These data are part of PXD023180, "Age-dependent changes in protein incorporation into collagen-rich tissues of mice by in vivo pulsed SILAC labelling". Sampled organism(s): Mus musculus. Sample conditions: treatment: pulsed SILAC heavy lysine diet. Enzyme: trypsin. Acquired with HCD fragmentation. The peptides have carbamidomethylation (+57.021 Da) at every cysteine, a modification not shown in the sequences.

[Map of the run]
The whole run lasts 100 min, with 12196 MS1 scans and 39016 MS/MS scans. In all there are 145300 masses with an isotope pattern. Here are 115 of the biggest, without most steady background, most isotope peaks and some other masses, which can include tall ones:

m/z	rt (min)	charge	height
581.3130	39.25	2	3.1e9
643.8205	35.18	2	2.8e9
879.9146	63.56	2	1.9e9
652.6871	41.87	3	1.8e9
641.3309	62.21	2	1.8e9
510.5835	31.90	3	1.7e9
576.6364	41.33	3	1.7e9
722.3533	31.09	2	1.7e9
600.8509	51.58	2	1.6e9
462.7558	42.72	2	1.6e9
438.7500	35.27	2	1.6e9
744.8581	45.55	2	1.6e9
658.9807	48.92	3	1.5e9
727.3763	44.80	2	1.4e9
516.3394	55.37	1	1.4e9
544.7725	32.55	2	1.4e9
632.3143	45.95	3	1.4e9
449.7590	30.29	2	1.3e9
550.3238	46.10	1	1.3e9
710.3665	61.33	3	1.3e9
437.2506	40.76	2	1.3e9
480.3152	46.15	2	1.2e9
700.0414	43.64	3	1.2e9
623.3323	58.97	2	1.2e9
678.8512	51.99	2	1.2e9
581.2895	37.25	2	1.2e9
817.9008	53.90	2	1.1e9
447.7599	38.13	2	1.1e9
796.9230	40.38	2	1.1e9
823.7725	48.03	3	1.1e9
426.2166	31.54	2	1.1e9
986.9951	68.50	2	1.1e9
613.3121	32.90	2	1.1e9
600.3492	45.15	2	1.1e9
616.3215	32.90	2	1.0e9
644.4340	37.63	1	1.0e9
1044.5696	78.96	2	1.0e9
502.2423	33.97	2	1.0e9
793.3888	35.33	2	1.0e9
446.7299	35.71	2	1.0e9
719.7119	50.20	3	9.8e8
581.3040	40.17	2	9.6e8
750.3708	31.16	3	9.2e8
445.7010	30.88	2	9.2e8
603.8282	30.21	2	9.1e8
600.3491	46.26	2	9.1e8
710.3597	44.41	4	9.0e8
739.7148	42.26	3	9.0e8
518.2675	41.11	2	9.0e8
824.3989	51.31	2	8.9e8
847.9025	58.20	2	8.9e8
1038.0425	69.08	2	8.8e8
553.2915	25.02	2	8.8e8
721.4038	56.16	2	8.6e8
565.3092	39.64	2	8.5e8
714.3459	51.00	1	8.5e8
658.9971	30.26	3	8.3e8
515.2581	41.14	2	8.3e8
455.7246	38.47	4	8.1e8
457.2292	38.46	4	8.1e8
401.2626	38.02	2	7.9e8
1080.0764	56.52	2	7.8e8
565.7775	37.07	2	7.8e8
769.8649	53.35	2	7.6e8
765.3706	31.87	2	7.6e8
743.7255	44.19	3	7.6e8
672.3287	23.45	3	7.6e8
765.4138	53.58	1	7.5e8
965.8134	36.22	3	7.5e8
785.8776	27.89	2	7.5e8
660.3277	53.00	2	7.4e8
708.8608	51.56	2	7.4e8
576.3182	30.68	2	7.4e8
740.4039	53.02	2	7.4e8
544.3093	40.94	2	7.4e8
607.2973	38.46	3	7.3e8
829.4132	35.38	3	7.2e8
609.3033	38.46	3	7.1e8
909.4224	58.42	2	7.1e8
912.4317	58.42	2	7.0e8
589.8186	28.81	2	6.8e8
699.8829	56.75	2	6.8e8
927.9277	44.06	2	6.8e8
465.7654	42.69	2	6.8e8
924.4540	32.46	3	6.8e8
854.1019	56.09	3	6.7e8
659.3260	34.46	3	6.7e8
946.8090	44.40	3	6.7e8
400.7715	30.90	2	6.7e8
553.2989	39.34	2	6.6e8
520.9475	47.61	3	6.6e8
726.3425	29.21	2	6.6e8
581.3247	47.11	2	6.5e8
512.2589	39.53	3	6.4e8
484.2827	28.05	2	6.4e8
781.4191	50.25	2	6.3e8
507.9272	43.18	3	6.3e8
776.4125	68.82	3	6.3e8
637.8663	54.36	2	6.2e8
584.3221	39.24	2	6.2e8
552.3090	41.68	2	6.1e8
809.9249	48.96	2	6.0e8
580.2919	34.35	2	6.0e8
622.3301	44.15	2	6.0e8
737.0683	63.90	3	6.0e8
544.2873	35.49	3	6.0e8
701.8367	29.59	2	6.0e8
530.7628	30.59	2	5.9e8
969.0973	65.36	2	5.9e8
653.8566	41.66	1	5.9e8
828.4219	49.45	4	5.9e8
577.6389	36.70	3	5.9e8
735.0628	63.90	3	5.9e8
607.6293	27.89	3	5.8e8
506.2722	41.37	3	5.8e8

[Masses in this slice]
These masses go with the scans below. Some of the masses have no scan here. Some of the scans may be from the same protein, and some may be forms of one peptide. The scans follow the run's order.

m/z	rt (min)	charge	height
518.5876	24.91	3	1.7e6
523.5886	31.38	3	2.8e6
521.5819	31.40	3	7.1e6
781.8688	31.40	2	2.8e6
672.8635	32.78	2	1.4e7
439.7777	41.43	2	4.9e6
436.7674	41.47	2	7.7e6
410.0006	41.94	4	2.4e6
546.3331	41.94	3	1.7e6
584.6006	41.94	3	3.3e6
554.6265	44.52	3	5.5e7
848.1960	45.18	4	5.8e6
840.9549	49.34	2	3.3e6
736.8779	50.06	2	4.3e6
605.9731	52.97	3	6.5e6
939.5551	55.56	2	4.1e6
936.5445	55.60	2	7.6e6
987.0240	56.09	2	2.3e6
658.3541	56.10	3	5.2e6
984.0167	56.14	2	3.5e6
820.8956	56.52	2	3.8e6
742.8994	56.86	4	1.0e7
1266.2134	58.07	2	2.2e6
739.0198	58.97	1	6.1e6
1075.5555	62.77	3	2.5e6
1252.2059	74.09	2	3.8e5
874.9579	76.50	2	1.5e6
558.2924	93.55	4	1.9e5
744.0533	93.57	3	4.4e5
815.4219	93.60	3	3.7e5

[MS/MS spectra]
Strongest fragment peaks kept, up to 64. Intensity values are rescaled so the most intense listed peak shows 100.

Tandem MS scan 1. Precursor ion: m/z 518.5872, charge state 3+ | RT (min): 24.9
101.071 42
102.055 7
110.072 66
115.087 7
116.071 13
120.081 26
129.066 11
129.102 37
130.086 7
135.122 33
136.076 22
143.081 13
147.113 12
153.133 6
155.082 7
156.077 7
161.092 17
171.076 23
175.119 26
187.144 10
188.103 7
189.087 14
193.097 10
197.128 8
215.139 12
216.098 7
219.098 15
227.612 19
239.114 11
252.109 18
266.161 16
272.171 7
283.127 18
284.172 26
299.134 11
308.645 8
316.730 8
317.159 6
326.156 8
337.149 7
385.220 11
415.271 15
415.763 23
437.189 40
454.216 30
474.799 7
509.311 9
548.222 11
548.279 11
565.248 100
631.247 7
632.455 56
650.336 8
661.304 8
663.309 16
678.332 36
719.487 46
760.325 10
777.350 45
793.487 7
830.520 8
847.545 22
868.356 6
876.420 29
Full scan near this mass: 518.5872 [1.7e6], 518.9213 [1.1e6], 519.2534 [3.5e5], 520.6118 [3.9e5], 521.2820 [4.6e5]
Call: HNGQQIVNDYTHK
Probability correct: 99%
Peak assignments:
147.113 y1 +K
284.172 y2 +H
385.220 y3 +T
548.279 y4 +Y
663.309 y5 +D
777.350 y6 +N
876.420 y7 +V
252.109 b2 +HN
437.189 b4 +GQ
219.098 b4^2
565.248 b5 +Q
283.127 b5^2
678.332 b6 +I
129.102 y1-18
130.086 y1-17
266.161 y2-18
760.325 y6-17
548.222 b5-17
661.304 b6-17
650.336 a6
239.114 internal TH
101.071 imm Q
110.072 imm H
136.076 imm Y

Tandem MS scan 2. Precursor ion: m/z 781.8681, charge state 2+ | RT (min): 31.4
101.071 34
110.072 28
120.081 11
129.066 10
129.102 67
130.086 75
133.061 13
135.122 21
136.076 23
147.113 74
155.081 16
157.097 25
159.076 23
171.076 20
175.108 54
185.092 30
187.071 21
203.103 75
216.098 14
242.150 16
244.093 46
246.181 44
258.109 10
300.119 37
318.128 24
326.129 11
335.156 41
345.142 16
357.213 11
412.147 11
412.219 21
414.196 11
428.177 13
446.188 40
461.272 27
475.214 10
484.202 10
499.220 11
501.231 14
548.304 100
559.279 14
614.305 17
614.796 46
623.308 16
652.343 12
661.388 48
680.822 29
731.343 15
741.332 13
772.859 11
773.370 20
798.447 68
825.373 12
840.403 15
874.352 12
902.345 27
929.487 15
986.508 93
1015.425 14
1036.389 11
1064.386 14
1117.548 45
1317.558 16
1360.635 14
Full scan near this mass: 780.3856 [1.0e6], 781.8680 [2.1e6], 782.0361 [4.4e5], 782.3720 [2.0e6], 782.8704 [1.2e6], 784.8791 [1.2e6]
Call: TTDQMGMHISSQVK
Probability correct: 99%
Peak assignments:
147.113 y1 +K
246.181 y2 +V
461.272 y4 +SQ
548.304 y5 +S
661.388 y6 +I
798.447 y7 +H
929.487 y8 +M
986.508 y9 +G
1117.548 y10 +M
559.279 y10^2
623.308 y11^2 +Q
1360.635 y12 +D
680.822 y12^2
731.343 y13^2 +T
203.103 b2 +TT
318.128 b3 +D
446.188 b4 +Q
902.345 b8
1015.425 b9 +I
1317.558 b12 +SSQ
129.102 y1-18
130.086 y1-17
357.213 y3-17
614.305 y11-18^2
614.796 y11-17^2
185.092 b2-18
300.119 b3-18
428.177 b4-18
499.220 b9-18^2
175.108 a2
874.352 a8
772.859 p-18^2
216.098 internal SQ
244.093 internal DQ
326.129 internal GMH
345.142 internal TDQ
101.071 imm Q
110.072 imm H

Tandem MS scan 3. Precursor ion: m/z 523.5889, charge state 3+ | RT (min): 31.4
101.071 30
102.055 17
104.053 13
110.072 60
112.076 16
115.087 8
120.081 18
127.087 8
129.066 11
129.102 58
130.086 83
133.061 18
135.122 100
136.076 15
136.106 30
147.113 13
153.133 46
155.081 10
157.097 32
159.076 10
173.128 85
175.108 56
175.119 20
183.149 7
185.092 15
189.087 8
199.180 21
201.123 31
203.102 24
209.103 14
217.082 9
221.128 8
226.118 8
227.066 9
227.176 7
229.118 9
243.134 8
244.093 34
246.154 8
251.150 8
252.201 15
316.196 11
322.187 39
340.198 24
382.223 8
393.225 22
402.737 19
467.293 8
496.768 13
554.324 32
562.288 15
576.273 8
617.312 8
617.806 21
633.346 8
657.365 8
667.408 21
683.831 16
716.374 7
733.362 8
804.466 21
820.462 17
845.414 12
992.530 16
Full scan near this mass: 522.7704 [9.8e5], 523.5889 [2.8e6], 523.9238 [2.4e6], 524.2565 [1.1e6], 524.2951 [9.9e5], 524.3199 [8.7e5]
Compared with scan 2, this peptide measures about 6.02 Da heavier. Shared peaks include that scan's b2. Moved by the same mass: scan 2's y1 to 153.133, y2 to 252.201, y4 to 467.293, y5 to 554.324, y6 to 667.408.
Call: TTDQMGMHISSQVK[Label:13C(6)]
Probability correct: 99%
Peak assignments:
153.133 y1 +K[Label:13C(6)]
252.201 y2 +V
467.293 y4 +SQ
554.324 y5 +S
667.408 y6 +I
804.466 y7 +H
402.737 y7^2
992.530 y9 +GM
496.768 y9^2
562.288 y10^2 +M
683.831 y12^2 +DQ
203.102 b2 +TT
135.122 y1-18
136.106 y1-17
617.312 y11-18^2
617.806 y11-17^2
185.092 b2-18
175.108 a2
101.071 imm Q
104.053 imm M
110.072 imm H

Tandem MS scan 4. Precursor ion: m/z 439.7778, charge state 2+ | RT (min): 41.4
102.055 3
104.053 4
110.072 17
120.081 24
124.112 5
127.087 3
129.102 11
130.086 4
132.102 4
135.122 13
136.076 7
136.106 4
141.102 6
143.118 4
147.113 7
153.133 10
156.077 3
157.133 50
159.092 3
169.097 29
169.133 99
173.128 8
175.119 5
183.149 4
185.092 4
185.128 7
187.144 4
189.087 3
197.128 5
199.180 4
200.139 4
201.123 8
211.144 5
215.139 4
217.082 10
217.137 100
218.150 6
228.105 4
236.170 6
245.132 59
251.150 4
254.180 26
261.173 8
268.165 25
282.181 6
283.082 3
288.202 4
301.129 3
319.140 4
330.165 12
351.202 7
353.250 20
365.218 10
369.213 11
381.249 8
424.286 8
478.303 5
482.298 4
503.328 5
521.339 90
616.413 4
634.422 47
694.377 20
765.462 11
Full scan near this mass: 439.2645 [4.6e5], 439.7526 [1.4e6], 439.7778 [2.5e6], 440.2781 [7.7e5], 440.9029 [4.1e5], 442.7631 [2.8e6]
Call: LMIPAVTK[Label:13C(6)]
Probability correct: 99%
Peak assignments:
153.133 y1 +K[Label:13C(6)]
254.180 y2 +T
353.250 y3 +V
424.286 y4 +A
521.339 y5 +P
261.173 y5^2
634.422 y6 +I
765.462 y7 +M
245.132 b2 +LM
135.122 y1-18
136.106 y1-17
236.170 y2-18
503.328 y5-18
616.413 y6-18
217.137 a2
141.102 internal PA-28
169.097 internal PA
173.128 internal VT-28
183.149 internal IP-28
201.123 internal VT
211.144 internal IP
268.165 internal PAV
282.181 internal IPA
369.213 internal PAVT
381.249 internal IPAV
104.053 imm M

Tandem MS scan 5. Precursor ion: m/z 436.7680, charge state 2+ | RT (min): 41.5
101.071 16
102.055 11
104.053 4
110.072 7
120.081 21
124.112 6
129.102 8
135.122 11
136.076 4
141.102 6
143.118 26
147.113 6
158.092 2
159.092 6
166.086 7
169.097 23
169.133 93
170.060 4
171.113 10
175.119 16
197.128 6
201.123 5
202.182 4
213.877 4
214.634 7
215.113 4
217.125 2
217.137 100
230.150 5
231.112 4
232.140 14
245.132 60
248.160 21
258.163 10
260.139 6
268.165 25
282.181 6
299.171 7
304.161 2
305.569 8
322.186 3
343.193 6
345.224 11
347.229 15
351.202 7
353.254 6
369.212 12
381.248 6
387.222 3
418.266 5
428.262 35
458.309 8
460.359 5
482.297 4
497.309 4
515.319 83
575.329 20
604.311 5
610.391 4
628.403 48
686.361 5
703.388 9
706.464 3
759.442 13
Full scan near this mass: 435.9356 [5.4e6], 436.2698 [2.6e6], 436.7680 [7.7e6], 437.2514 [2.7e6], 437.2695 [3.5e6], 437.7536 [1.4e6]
Relative to scan 4, the neutral mass is about 6.02 Da lighter. The peaks in common include scan 4's b2. Moved by the same mass: scan 4's y1 to 147.113, y2 to 248.160, y3 to 347.229, y4 to 418.266, y5 to 515.319.
Call: LMIPAVTK
Probability correct: 99%
Peak assignments:
147.113 y1 +K
248.160 y2 +T
347.229 y3 +V
418.266 y4 +A
515.319 y5 +P
258.163 y5^2
628.403 y6 +I
759.442 y7 +M
245.132 b2 +LM
129.102 y1-18
230.150 y2-18
201.123 y4-17^2
497.309 y5-18
610.391 y6-18
217.137 a2
141.102 internal PA-28
143.118 internal AV-28
169.097 internal PA
171.113 internal AV
268.165 internal PAV
282.181 internal IPA
369.212 internal PAVT
381.248 internal IPAV
104.053 imm M

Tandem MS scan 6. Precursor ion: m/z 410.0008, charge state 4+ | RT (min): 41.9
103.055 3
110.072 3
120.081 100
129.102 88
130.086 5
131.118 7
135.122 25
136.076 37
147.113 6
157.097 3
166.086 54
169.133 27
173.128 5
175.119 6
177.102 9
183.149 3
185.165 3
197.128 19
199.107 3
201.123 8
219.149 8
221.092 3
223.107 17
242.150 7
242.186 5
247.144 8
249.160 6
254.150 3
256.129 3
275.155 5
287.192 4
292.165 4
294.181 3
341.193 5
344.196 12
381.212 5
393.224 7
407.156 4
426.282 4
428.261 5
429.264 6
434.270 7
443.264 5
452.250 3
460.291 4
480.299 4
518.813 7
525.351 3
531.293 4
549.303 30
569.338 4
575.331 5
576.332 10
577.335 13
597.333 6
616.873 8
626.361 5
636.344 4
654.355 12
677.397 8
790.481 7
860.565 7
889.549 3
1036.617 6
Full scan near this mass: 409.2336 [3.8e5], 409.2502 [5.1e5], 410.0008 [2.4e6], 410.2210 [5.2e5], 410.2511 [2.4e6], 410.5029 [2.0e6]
Call: LYKPVFVLKPASFK
Probability correct: 99%
Peak assignments:
147.113 y1 +K
294.181 y2 +F
381.212 y3 +S
452.250 y4 +A
549.303 y5 +P
275.155 y5^2
677.397 y6 +K
790.481 y7 +L
889.549 y8 +V
1036.617 y9 +F
518.813 y9^2
616.873 y11^2 +PV
129.102 y1-18
130.086 y1-17
531.293 y5-18
249.160 a2
256.129 internal PAS
344.196 internal PVF
443.264 internal PVFV
120.081 imm F
136.076 imm Y

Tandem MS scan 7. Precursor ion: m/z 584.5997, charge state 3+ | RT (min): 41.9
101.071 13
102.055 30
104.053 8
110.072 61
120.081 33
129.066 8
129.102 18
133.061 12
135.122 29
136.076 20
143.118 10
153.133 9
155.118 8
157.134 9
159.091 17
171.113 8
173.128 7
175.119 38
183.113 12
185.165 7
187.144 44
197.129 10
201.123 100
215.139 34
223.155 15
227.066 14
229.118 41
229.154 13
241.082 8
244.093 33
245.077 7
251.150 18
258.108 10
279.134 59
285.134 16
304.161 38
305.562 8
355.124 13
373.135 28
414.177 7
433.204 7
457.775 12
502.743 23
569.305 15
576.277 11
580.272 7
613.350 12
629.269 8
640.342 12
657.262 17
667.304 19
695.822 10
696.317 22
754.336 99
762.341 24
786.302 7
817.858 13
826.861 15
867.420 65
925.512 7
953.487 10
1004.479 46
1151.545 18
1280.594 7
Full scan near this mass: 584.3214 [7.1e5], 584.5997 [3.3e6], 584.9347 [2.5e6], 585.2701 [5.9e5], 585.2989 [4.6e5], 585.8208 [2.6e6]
Call: VEDQEFHISSFEER
Probability correct: 99%
Peak assignments:
175.119 y1 +R
304.161 y2 +E
433.204 y3 +E
580.272 y4 +F
667.304 y5 +S
754.336 y6 +S
867.420 y7 +I
1004.479 y8 +H
502.743 y8^2
1151.545 y9 +F
576.277 y9^2
1280.594 y10 +E
762.341 y12^2 +DQ
826.861 y13^2 +E
229.118 b2 +VE
695.822 y11-18^2
696.317 y11-17^2
817.858 y13-18^2
201.123 a2
223.155 internal HI-28
227.066 internal ED-18
244.093 internal DQ
245.077 internal ED
251.150 internal HI
258.108 internal QE
285.134 internal FH
355.124 internal EDQ-18
373.135 internal EDQ
414.177 internal EFH
101.071 imm Q
102.055 imm E
110.072 imm H
120.081 imm F

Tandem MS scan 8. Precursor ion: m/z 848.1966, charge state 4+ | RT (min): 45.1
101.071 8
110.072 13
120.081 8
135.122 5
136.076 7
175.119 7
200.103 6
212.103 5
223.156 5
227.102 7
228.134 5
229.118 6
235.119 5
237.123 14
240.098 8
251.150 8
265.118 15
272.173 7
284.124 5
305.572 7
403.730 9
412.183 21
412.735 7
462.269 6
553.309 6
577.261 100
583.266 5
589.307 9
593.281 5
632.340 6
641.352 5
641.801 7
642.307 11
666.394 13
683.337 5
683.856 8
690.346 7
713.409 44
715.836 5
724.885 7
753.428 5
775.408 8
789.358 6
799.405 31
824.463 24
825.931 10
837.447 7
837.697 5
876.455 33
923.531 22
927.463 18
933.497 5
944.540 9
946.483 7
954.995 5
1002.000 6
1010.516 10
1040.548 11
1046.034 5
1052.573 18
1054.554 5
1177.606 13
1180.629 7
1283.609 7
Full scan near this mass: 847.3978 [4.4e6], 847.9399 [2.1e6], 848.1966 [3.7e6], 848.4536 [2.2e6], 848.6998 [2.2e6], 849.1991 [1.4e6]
Call: VREPAISAVEQTAQ[Deamidated]RTTTTAVHIQPAQEQAR selected as M+1
Probability correct: 60%
Could also be: VREPAISAVEQTAQRTTTTAVHIQPAQEQAR selected as M+2, 25%
Deamidation and a 13C precursor both add about 1 Da.
Peak assignments (first sequence):
175.119 y1 +R
799.405 y7
927.463 y8 +Q
1040.548 y9 +I
1177.606 y10 +H
589.307 y10^2
724.885 y13^2 +TAV
775.408 y14^2 +T
825.931 y15^2 +T
876.455 y16^2 +T
1054.554 y19^2 +AQ[Deamidated]R
553.309 b5
666.394 b6 +I
753.428 b7 +S
824.463 b8 +A
412.735 b8^2
923.531 b9 +V
462.269 b9^2
1052.573 b10 +E
1180.629 b11 +Q
1010.516 y18-17^2
1046.034 y19-17^2
120.081 b2-17^2
403.730 b8-18^2
632.340 b12-18^2
200.103 internal AQ
223.156 internal HI-28
227.102 internal EP
229.118 internal VE
251.150 internal HI
101.071 imm Q
110.072 imm H

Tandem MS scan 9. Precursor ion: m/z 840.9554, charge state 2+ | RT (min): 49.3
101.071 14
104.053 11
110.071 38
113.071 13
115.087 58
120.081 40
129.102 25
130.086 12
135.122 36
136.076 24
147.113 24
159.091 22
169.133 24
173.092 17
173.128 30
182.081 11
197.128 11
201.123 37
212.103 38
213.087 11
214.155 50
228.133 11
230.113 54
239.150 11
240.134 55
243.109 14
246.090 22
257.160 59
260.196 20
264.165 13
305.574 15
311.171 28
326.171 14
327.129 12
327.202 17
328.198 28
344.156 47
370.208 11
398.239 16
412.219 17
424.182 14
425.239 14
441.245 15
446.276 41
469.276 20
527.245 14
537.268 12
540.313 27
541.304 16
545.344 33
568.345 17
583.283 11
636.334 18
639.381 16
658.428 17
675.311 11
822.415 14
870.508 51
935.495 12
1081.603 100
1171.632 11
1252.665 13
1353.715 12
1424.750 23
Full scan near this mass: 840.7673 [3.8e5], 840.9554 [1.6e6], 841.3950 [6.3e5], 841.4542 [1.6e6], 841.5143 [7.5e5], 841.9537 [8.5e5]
Call: VR[Deamidated]ATGNPNPDIVWLK
Probability correct: 90%
Peak assignments:
147.113 y1 +K
260.196 y2 +L
446.276 y3 +W
545.344 y4 +V
658.428 y5 +I
870.508 y7 +PD
1081.603 y9 +PN
541.304 y9^2
1252.665 y11 +GN
1353.715 y12 +T
1424.750 y13 +A
257.160 b2 +VR[Deamidated]
328.198 b3 +A
129.102 y1-18
130.086 y1-17
239.150 b2-18
240.134 b2-17
311.171 b3-17
412.219 b4-17
583.283 b6-17
212.103 internal ATG-18
230.113 internal ATG
326.171 internal PDI
327.129 internal NPD
344.156 internal ATGN
424.182 internal PNPD
425.239 internal PDIV
537.268 internal PNPDI
636.334 internal PNPDIV
159.091 imm W

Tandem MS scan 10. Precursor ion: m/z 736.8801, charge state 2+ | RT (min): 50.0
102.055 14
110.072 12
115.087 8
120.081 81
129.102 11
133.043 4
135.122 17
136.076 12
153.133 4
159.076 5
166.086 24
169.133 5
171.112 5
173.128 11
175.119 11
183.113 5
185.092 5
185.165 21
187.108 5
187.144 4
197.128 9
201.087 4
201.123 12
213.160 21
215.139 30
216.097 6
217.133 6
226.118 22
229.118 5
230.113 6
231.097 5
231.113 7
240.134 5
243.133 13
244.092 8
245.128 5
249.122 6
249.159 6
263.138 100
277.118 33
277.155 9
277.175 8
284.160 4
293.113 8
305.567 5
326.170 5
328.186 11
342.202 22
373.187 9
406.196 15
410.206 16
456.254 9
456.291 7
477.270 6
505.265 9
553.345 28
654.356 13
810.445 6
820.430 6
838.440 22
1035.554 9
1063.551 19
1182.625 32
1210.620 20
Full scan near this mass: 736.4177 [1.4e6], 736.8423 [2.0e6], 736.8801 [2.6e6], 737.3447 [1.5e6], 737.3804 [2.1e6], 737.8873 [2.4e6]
Call: VRAEPTPSPQFPF
Probability correct: 99%
Peak assignments:
166.086 y1 +F
263.138 y2 +P
410.206 y3 +F
456.254 b4
654.356 b6 +PT
838.440 b8 +PS
1063.551 b10 +PQ
1210.620 b11 +F
245.128 y2-18
820.430 b8-18
810.445 a8
1035.554 a10
1182.625 a11
373.187 internal PQF
102.055 imm E
120.081 imm F

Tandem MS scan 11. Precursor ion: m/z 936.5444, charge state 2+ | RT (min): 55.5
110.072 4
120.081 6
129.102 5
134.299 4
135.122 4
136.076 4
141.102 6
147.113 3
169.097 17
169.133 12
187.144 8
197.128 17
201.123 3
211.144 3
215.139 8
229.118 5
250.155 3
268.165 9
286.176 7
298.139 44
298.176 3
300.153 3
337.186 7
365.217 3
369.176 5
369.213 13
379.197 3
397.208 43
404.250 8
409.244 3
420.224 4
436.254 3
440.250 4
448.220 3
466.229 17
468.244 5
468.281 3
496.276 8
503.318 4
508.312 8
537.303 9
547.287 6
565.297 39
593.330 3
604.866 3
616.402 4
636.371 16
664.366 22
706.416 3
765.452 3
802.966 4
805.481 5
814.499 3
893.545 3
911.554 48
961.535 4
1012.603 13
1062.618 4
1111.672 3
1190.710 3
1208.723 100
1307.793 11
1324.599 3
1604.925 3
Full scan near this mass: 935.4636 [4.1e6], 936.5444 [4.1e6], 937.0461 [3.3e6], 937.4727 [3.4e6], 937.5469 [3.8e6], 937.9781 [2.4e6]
Call: VPAPAEVPVTPPTLVSGLK
Probability correct: 99%
Peak assignments:
147.113 y1 +K
404.250 y4 +SGL
503.318 y5 +V
616.402 y6 +L
814.499 y8 +PT
911.554 y9 +P
1012.603 y10 +T
1111.672 y11 +V
1208.723 y12 +P
604.866 y12^2
1307.793 y13 +V
1604.925 y16 +PAE
802.966 y16^2
197.128 b2 +VP
268.165 b3 +A
365.217 b4 +P
436.254 b5 +A
565.297 b6 +E
664.366 b7 +V
961.535 b10 +PVT
129.102 y1-18
893.545 y9-18
1190.710 y12-18
250.155 b3-18
547.287 b6-18
169.133 a2
537.303 a6
636.371 a7
141.102 internal PA-28
169.097 internal PA
187.144 internal TL-28
201.123 internal VT
215.139 internal TL
229.118 internal EV
298.139 internal PAE
298.176 internal PVT
300.153 internal AEV
337.186 internal PAPA
369.176 internal APAE
397.208 internal PAEV
409.244 internal PPTL
466.229 internal PAPAE
508.312 internal PPTLV
593.330 internal PAEVPV

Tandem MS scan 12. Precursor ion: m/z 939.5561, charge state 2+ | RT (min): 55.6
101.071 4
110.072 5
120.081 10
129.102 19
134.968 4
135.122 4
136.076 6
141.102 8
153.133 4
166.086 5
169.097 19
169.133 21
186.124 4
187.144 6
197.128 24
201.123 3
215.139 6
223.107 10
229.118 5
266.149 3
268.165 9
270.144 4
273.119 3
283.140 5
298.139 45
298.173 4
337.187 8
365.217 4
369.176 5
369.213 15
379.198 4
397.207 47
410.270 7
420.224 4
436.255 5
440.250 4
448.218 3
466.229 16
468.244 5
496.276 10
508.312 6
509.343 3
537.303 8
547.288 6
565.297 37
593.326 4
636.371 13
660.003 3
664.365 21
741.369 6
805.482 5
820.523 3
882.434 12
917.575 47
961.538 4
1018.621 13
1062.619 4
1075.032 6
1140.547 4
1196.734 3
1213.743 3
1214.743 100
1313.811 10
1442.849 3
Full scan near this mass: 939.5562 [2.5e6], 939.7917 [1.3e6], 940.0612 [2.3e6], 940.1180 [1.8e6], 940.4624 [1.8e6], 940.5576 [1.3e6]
Relative to scan 11, this peptide measures about 6.02 Da heavier. Recurring here: that scan's b2, b3, b4, b5, b6, b7 and b10. Moved by the same mass: that scan's y1 to 153.133, y4 to 410.270, y5 to 509.343, y8 to 820.523, y9 to 917.575.
Call: VPAPAEVPVTPPTLVSGLK[Label:13C(6)]
Probability correct: 99%
Peak assignments:
153.133 y1 +K[Label:13C(6)]
410.270 y4 +SGL
509.343 y5 +V
820.523 y8 +PTL
917.575 y9 +P
1018.621 y10 +T
1214.743 y12 +PV
1313.811 y13 +V
1442.849 y14 +E
197.128 b2 +VP
268.165 b3 +A
365.217 b4 +P
436.255 b5 +A
565.297 b6 +E
664.365 b7 +V
961.538 b10 +PVT
135.122 y1-18
1196.734 y12-18
547.288 b6-18
169.133 a2
537.303 a6
636.371 a7
141.102 internal PA-28
169.097 internal PA
187.144 internal TL-28
201.123 internal VT
215.139 internal TL
229.118 internal EV
266.149 internal PAP
298.139 internal PAE
298.173 internal PVT
337.187 internal PAPA
369.176 internal APAE
397.207 internal PAEV
466.229 internal PAPAE
508.312 internal PPTLV
593.326 internal PAEVPV

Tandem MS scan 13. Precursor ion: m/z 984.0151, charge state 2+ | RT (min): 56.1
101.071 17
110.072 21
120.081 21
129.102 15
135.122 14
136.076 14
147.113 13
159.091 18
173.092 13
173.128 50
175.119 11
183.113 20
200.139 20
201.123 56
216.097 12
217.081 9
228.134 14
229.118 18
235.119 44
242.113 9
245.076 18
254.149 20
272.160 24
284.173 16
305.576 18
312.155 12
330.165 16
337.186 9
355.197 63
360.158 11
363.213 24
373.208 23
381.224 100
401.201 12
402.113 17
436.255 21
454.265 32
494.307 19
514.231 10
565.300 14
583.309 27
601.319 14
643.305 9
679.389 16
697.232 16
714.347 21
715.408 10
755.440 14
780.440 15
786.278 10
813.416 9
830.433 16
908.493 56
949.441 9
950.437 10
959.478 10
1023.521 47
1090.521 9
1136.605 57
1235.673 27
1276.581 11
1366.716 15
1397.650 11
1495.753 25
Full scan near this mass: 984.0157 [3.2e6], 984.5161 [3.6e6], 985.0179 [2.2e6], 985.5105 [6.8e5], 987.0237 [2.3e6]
Call: SIATVEMVIDGATGQLPHK
Probability correct: 99%
Peak assignments:
147.113 y1 +K
284.173 y2 +H
381.224 y3 +P
494.307 y4 +L
679.389 y6 +GQ
780.440 y7 +T
908.493 y9 +GA
1023.521 y10 +D
1136.605 y11 +I
1235.673 y12 +V
1366.716 y13 +M
1495.753 y14 +E
201.123 b2 +SI
272.160 b3 +A
373.208 b4 +T
601.319 b6 +VE
129.102 y1-18
363.213 y3-18
183.113 b2-18
254.149 b3-18
355.197 b4-18
454.265 b5-18
583.309 b6-18
714.347 b7-18
813.416 b8-18
173.128 a2
173.092 internal AT
229.118 internal VE
235.119 internal PH
312.155 internal TVE-18
330.165 internal TVE
360.158 internal VEM
401.201 internal ATVE
101.071 imm Q
110.072 imm H

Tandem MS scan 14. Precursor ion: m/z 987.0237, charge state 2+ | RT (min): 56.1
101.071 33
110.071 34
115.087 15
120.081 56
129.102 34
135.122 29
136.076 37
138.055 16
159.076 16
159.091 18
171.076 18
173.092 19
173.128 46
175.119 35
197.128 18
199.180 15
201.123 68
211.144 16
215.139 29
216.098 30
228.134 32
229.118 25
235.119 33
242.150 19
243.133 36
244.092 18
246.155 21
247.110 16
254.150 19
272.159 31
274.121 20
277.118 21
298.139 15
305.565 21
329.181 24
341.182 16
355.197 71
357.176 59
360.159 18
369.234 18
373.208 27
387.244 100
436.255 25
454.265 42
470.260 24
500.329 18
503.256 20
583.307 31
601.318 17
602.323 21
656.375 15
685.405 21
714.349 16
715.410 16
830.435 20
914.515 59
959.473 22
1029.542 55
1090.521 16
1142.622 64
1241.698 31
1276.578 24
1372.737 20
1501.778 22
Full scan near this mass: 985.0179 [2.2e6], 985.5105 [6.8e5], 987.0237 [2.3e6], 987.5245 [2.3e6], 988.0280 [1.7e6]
Against scan 13, this peptide measures about 6.02 Da heavier. Recurring here: that scan's b2, b3, b4 and b6. Shifted by that mass: scan 13's y3 to 387.244, y4 to 500.329, y6 to 685.405, y9 to 914.515, y10 to 1029.542.
Call: SIATVEMVIDGATGQLPHK[Label:13C(6)]
Probability correct: 99%
Peak assignments:
387.244 y3 +PHK[Label:13C(6)]
500.329 y4 +L
685.405 y6 +GQ
914.515 y9 +GAT
1029.542 y10 +D
1142.622 y11 +I
1241.698 y12 +V
1372.737 y13 +M
1501.778 y14 +E
201.123 b2 +SI
272.159 b3 +A
373.208 b4 +T
601.318 b6 +VE
135.122 y1-18
369.234 y3-18
254.150 b3-18
355.197 b4-18
454.265 b5-18
583.307 b6-18
714.349 b7-18
173.128 a2
159.076 internal TG
173.092 internal AT
211.144 internal LP
229.118 internal VE
235.119 internal PH
242.150 internal QL
244.092 internal DGA
357.176 internal IDGA
360.159 internal VEM
101.071 imm Q
110.071 imm H

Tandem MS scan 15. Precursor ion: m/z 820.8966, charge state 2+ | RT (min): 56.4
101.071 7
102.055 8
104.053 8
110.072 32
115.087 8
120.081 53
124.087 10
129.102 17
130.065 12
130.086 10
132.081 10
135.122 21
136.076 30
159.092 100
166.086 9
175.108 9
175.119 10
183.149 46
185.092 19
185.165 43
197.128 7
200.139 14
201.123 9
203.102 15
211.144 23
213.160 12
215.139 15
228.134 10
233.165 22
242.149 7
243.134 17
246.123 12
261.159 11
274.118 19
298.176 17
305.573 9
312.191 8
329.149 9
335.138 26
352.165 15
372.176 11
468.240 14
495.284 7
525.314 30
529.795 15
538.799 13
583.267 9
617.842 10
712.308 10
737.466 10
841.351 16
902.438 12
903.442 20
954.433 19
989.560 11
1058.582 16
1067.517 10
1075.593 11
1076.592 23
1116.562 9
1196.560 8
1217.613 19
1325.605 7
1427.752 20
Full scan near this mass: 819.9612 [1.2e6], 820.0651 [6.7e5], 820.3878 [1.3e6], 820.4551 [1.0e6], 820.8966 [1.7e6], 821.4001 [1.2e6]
Call: TTLEELLEEDGEEK[Label:13C(6)]
Probability correct: 90%
Peak assignments:
468.240 y4
583.267 y5 +D
712.308 y6 +E
841.351 y7 +E
954.433 y8 +L
1067.517 y9 +L
1196.560 y10 +E
1325.605 y11 +E
203.102 b2 +TT
135.122 y1-18
185.092 b2-18
298.176 b3-18
175.108 a2
102.055 imm E

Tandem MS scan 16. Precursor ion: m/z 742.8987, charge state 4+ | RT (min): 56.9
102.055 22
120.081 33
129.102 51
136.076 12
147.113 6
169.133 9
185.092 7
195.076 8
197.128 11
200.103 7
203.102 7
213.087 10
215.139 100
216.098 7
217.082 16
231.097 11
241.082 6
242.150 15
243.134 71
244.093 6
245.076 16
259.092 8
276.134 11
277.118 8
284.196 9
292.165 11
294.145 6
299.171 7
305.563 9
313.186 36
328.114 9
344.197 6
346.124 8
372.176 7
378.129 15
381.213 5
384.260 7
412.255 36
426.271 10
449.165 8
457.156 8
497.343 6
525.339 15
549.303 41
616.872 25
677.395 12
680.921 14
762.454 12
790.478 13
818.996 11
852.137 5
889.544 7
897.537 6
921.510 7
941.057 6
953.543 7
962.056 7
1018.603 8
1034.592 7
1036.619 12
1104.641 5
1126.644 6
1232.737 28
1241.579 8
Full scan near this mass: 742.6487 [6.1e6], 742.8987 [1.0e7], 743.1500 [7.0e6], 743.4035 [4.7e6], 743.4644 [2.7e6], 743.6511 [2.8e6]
Call: LEETDESQ[Deamidated]LERLYKPVFVLKPASFK selected as M+1
Probability correct: 70%
Could also be: LEETDESQLERLYKPVFVLKPASFK selected as M+2, 20%
Deamidation and a 13C precursor both add about 1 Da.
Peak assignments (first sequence):
147.113 y1 +K
381.213 y3 +SF
549.303 y5 +PA
677.395 y6 +K
790.478 y7 +L
889.544 y8 +V
1036.619 y9 +F
1232.737 y11 +PV
616.872 y11^2
680.921 y12^2 +K
762.454 y13^2 +Y
818.996 y14^2 +L
243.134 b2 +LE
372.176 b3 +E
129.102 y1-18
1018.603 y9-18
215.139 a2
169.133 internal PV-28
197.128 internal PV
203.102 internal ET-28
213.087 internal ET-18
217.082 internal TD
231.097 internal ET
241.082 internal EE-18
245.076 internal DE
259.092 internal EE
292.165 internal YK
328.114 internal ETD-18
344.197 internal PVF
346.124 internal ETD
102.055 imm E
120.081 imm F
136.076 imm Y

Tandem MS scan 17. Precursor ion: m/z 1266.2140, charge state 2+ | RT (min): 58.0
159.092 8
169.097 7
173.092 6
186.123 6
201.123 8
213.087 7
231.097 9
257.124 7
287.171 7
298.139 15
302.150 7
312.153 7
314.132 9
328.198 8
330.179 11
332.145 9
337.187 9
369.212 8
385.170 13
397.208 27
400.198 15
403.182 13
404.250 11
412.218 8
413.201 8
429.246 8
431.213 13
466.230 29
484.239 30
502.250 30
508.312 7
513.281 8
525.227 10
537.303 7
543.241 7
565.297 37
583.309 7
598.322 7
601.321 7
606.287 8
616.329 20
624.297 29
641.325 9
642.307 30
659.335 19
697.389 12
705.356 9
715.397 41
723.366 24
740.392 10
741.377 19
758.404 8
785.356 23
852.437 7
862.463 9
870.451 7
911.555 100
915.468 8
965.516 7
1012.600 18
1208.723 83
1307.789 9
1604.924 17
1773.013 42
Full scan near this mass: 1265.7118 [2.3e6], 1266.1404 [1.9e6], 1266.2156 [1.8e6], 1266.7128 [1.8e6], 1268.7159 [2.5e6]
Call: VTETARVPAPAEVPVTPPTLVSGLK selected as M+2
Probability correct: 85%
Could also be: VTETAVRPAPAEVPVTPPTLVSGLK selected as M+2, 5%
Two adjacent residues could be the other way round.
Peak assignments (first sequence):
404.250 y4
911.555 y9
1012.600 y10 +T
1208.723 y12 +PV
1307.789 y13 +V
1604.924 y16 +PAE
1773.013 y18 +PA
201.123 b2 +VT
431.213 b4 +ET
502.250 b5 +A
312.153 b3-18
413.201 b4-18
484.239 b5-18
641.325 b6-17
740.392 b7-17
298.139 internal PAE
314.132 internal TET-18
332.145 internal TET
337.187 internal PAPA
397.208 internal PAEV
403.182 internal TETA
466.230 internal PAPAE
508.312 internal PPTLV
565.297 internal PAPAEV

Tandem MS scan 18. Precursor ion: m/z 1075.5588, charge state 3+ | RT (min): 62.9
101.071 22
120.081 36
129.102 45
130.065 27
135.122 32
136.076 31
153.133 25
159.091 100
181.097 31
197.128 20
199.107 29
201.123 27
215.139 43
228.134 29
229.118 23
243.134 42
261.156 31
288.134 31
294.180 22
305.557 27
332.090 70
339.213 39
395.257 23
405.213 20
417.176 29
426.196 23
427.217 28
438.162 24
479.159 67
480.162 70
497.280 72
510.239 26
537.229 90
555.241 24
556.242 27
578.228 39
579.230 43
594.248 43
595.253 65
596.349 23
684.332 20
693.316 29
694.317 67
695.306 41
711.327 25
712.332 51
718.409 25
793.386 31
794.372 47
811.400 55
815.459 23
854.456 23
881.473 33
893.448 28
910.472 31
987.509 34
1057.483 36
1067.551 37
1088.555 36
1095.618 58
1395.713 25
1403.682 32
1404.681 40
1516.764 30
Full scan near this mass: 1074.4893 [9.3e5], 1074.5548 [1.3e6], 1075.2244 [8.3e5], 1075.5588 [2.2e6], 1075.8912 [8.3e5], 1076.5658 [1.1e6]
Call: IEGTRGEAALKIDSIISQDSAWYTATAINK selected as M+2
Probability correct: 55%
Could also be: IEGTRGEAALKIDSIISQ[Deamidated]DSAWYTATAINK selected as M+1, 5%; anything else, 40%
Deamidation and a 13C precursor both add about 1 Da.
Peak assignments (first sequence):
261.156 y2 +NK
718.409 y7
881.473 y8 +Y
1067.551 y9 +W
243.134 b2 +IE
129.102 y1-18
215.139 a2
101.071 imm Q
136.076 imm Y
159.091 imm W

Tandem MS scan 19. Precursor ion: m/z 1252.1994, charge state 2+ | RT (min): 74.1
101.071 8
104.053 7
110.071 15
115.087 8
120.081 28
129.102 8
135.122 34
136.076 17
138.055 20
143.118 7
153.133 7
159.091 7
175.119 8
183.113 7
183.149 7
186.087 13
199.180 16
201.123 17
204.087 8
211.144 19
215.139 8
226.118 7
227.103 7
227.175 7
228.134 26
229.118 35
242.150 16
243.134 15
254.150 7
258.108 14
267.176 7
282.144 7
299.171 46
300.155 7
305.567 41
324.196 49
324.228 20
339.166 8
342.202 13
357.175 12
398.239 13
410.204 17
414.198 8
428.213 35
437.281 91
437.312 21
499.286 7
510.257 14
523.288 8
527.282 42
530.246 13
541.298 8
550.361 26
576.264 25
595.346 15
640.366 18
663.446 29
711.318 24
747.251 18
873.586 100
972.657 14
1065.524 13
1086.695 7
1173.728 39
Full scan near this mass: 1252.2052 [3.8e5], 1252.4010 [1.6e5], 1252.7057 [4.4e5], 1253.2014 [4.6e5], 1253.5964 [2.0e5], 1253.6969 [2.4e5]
Call: VELNALMTDETISNVPILILGNK[Label:13C(6)]
Probability correct: 99%
Peak assignments:
153.133 y1 +K[Label:13C(6)]
267.176 y2 +N
324.196 y3 +G
437.281 y4 +L
550.361 y5 +I
663.446 y6 +L
873.586 y8 +PI
972.657 y9 +V
1086.695 y10 +N
1173.728 y11 +S
229.118 b2 +VE
342.202 b3 +L
527.282 b5 +NA
640.366 b6 +L
135.122 y1-18
510.257 b5-17
201.123 a2
499.286 a5
183.149 internal PI-28
186.087 internal NA
199.180 internal IL-28
211.144 internal PI
215.139 internal TI
227.175 internal IL
228.134 internal LN
243.134 internal EL
299.171 internal LNA
324.228 internal PIL
339.166 internal ELN-18
357.175 internal ELN
398.239 internal ILGN
428.213 internal ELNA
437.312 internal PILI
104.053 imm M

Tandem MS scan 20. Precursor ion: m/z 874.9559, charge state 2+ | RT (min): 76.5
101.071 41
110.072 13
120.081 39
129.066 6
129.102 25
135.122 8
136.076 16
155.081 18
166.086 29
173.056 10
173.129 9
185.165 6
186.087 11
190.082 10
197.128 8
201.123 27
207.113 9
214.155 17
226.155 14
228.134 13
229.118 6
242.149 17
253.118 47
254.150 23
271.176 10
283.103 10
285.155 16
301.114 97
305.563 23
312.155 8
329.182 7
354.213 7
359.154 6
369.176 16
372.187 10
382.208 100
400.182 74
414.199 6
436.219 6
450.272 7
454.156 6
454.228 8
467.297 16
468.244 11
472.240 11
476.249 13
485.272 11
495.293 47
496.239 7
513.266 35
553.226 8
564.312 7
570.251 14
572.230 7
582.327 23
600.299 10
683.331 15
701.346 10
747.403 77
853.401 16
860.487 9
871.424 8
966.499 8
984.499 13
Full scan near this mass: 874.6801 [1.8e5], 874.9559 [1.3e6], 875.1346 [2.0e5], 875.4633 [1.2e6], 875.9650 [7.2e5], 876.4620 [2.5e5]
Call: DGQVISTSTLPGVQISF
Probability correct: 99%
Peak assignments:
166.086 y1 +F
253.118 y2 +S
747.403 y7
860.487 y8 +L
173.056 b2 +DG
301.114 b3 +Q
400.182 b4 +V
513.266 b5 +I
600.299 b6 +S
701.346 b7 +T
476.249 y4-18
283.103 b3-18
496.239 b5-17
683.331 b7-18
984.499 b10-18
372.187 a4
485.272 a5
155.081 internal PG
173.129 internal IS-28
186.087 internal GQ
201.123 internal IS
214.155 internal QI-28
228.134 internal QV
242.149 internal QI
254.150 internal PGV
285.155 internal GQV
329.182 internal QIS
382.208 internal PGVQ
495.293 internal PGVQI
582.327 internal PGVQIS
101.071 imm Q
120.081 imm F

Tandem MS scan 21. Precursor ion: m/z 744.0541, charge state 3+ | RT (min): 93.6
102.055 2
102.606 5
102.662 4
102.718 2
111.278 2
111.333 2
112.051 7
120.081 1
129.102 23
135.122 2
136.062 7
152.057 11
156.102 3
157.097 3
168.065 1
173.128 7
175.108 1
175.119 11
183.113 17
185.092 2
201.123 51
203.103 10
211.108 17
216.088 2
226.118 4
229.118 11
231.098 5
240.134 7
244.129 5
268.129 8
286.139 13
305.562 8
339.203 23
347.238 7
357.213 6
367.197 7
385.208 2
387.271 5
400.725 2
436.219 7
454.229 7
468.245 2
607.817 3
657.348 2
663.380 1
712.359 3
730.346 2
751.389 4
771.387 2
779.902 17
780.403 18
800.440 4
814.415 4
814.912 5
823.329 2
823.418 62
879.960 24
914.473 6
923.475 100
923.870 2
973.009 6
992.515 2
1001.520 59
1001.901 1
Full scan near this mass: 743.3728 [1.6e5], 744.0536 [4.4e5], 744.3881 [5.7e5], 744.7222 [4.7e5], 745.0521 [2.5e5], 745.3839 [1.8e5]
Call: EVGVSISGSTVREEHFEVLR
Probability correct: 99%
Peak assignments:
175.119 y1 +R
387.271 y3 +VL
663.380 y5 +FE
800.440 y6 +H
400.725 y6^2
607.817 y9^2 +REE
657.348 y10^2 +V
751.389 y12^2 +ST
779.902 y13^2 +G
823.418 y14^2 +S
879.960 y15^2 +I
923.475 y16^2 +S
973.009 y17^2 +V
1001.520 y18^2 +G
229.118 b2 +EV
286.139 b3 +G
385.208 b4 +V
771.387 y13-17^2
814.415 y14-18^2
914.473 y16-18^2
992.515 y18-18^2
211.108 b2-18
268.129 b3-18
367.197 b4-18
454.229 b5-18
102.055 a1
201.123 a2
357.213 a4
129.102 internal VG-28
157.097 internal VG
226.118 internal GVS-18
244.129 internal GVS
120.081 imm F
780.403 y13^2+i
814.912 y14-18^2+i

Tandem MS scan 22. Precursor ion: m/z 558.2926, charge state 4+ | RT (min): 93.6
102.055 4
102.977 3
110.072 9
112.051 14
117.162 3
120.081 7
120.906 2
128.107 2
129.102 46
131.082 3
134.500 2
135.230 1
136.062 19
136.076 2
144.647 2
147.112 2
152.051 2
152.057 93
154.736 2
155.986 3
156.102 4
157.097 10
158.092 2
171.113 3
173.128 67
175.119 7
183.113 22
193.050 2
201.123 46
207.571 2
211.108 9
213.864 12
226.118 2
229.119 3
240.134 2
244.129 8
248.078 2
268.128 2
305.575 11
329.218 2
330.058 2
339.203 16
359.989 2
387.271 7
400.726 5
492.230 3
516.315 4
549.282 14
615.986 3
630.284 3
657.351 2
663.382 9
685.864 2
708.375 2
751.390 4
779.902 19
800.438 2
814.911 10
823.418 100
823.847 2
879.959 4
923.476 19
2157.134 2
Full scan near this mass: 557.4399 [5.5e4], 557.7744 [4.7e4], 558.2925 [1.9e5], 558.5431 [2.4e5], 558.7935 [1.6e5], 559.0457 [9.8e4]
The same neutral mass as scan 21, at another charge and at about the same time. Shared peaks include scan 21's y6, y6^2, y10^2, y12^2, y13^2, y14^2, y15^2 and y16^2.
Call: EVGVSISGSTVREEHFEVLR
Probability correct: 99%
Peak assignments:
175.119 y1 +R
387.271 y3 +VL
516.315 y4 +E
663.382 y5 +F
800.438 y6 +H
400.726 y6^2
657.351 y10^2
751.390 y12^2 +ST
779.902 y13^2 +G
823.418 y14^2 +S
549.282 y14^3
879.959 y15^2 +I
923.476 y16^2 +S
615.986 y16^3
229.119 b2 +EV
158.092 y1-17
814.911 y14-17^2
211.108 b2-18
268.128 b3-18
102.055 a1
201.123 a2
129.102 internal VG-28
157.097 internal VG
226.118 internal GVS-18
244.129 internal GVS
110.072 imm H
120.081 imm F

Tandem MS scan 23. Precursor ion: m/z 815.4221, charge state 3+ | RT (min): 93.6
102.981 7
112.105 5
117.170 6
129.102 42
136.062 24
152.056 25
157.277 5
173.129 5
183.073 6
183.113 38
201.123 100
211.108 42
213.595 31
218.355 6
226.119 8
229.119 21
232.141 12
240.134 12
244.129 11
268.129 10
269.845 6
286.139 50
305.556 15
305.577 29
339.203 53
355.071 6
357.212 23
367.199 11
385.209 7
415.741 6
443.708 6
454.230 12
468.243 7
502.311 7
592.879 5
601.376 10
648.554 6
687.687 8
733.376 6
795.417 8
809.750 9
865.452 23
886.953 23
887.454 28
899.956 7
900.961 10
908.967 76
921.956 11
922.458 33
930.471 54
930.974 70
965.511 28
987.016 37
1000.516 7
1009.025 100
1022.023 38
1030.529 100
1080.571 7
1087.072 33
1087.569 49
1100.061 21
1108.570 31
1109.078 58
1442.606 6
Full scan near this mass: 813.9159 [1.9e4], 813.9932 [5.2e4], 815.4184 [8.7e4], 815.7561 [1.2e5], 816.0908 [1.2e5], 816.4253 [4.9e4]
Call: EVGVSISGSTVR[Deamidated]EEHFEVLRGR
Probability correct: 25%
Could also be: EVGVSISGSTVREEHFEVLR[Deamidated]GR, 10%; anything else, 65%
Same sequence; the site is what is uncertain.
Peak assignments (first sequence):
232.141 y2 +GR
886.953 y15^2
930.471 y16^2 +S
987.016 y17^2 +I
1030.529 y18^2 +S
1108.570 y20^2 +GV
229.119 b2 +EV
286.139 b3 +G
385.209 b4 +V
921.956 y16-17^2
1022.023 y18-17^2
1100.061 y20-17^2
211.108 b2-18
268.129 b3-18
367.199 b4-18
454.230 b5-18
201.123 a2
357.212 a4
809.750 p-17^3
226.119 internal GVS-18
244.129 internal GVS
887.454 y15^2+i
930.974 y16^2+i
1109.078 y20^2+i

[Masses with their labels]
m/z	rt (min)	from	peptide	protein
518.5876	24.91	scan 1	HNGQQIVNDYTHK	Ttn
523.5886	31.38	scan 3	TTDQMGMHISSQVK[Label:13C(6)]	Ttn
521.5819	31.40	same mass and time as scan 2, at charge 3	TTDQMGMHISSQVK	Ttn
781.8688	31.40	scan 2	TTDQMGMHISSQVK	Ttn
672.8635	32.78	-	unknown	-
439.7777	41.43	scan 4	LMIPAVTK[Label:13C(6)]	Ttn
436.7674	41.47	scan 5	LMIPAVTK	Ttn
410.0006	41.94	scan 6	LYKPVFVLKPASFK	Ttn
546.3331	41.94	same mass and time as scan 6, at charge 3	LYKPVFVLKPASFK	Ttn
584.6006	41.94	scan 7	VEDQEFHISSFEER	Ttn
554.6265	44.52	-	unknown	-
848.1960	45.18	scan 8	VREPAISAVEQTAQ[Deamidated]RTTTTAVHIQPAQEQAR selected as M+1 (uncertain)	Ttn
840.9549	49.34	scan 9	VR[Deamidated]ATGNPNPDIVWLK	Ttn
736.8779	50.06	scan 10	VRAEPTPSPQFPF	Ttn
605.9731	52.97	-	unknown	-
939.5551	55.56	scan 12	VPAPAEVPVTPPTLVSGLK[Label:13C(6)]	Ttn
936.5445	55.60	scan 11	VPAPAEVPVTPPTLVSGLK	Ttn
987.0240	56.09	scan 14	SIATVEMVIDGATGQLPHK[Label:13C(6)]	Ttn
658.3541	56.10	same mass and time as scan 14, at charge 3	SIATVEMVIDGATGQLPHK[Label:13C(6)]	Ttn
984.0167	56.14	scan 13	SIATVEMVIDGATGQLPHK	Ttn
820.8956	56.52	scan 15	TTLEELLEEDGEEK[Label:13C(6)]	Ttn
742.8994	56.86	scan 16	LEETDESQ[Deamidated]LERLYKPVFVLKPASFK selected as M+1 (uncertain)	Ttn
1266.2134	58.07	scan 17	VTETARVPAPAEVPVTPPTLVSGLK selected as M+2	Ttn
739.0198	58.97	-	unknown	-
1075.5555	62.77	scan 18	IEGTRGEAALKIDSIISQDSAWYTATAINK selected as M+2 (uncertain)	Ttn, if the peptide is right
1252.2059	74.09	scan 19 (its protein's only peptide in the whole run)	VELNALMTDETISNVPILILGNK[Label:13C(6)]	Sar1a (rests on one peptide)
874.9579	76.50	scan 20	DGQVISTSTLPGVQISF	Ttn
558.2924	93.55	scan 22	EVGVSISGSTVREEHFEVLR	Ttn
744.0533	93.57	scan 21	EVGVSISGSTVREEHFEVLR	Ttn
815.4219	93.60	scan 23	EVGVSISGSTVR[Deamidated]EEHFEVLRGR (only a guess)	Ttn, if the peptide is right

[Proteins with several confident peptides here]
- Scans 1, 2, 3, 4, 5, 6, 7, 8, 9, 10, 11, 12, 13, 14, 15, 16, 17, 20, 21 and 22: 15 peptides of Titin (Ttn, A2ASS6). These scans cover residues 42-58, 65-72, 233-251, 437-467, 780-793, 872-884, 904-923, 929-953, 1242-1255, 1267-1280, 1449-1473, 1498-1510 and 1583-1597 of its 35213 residues. Scans 18 and 23 may belong here too.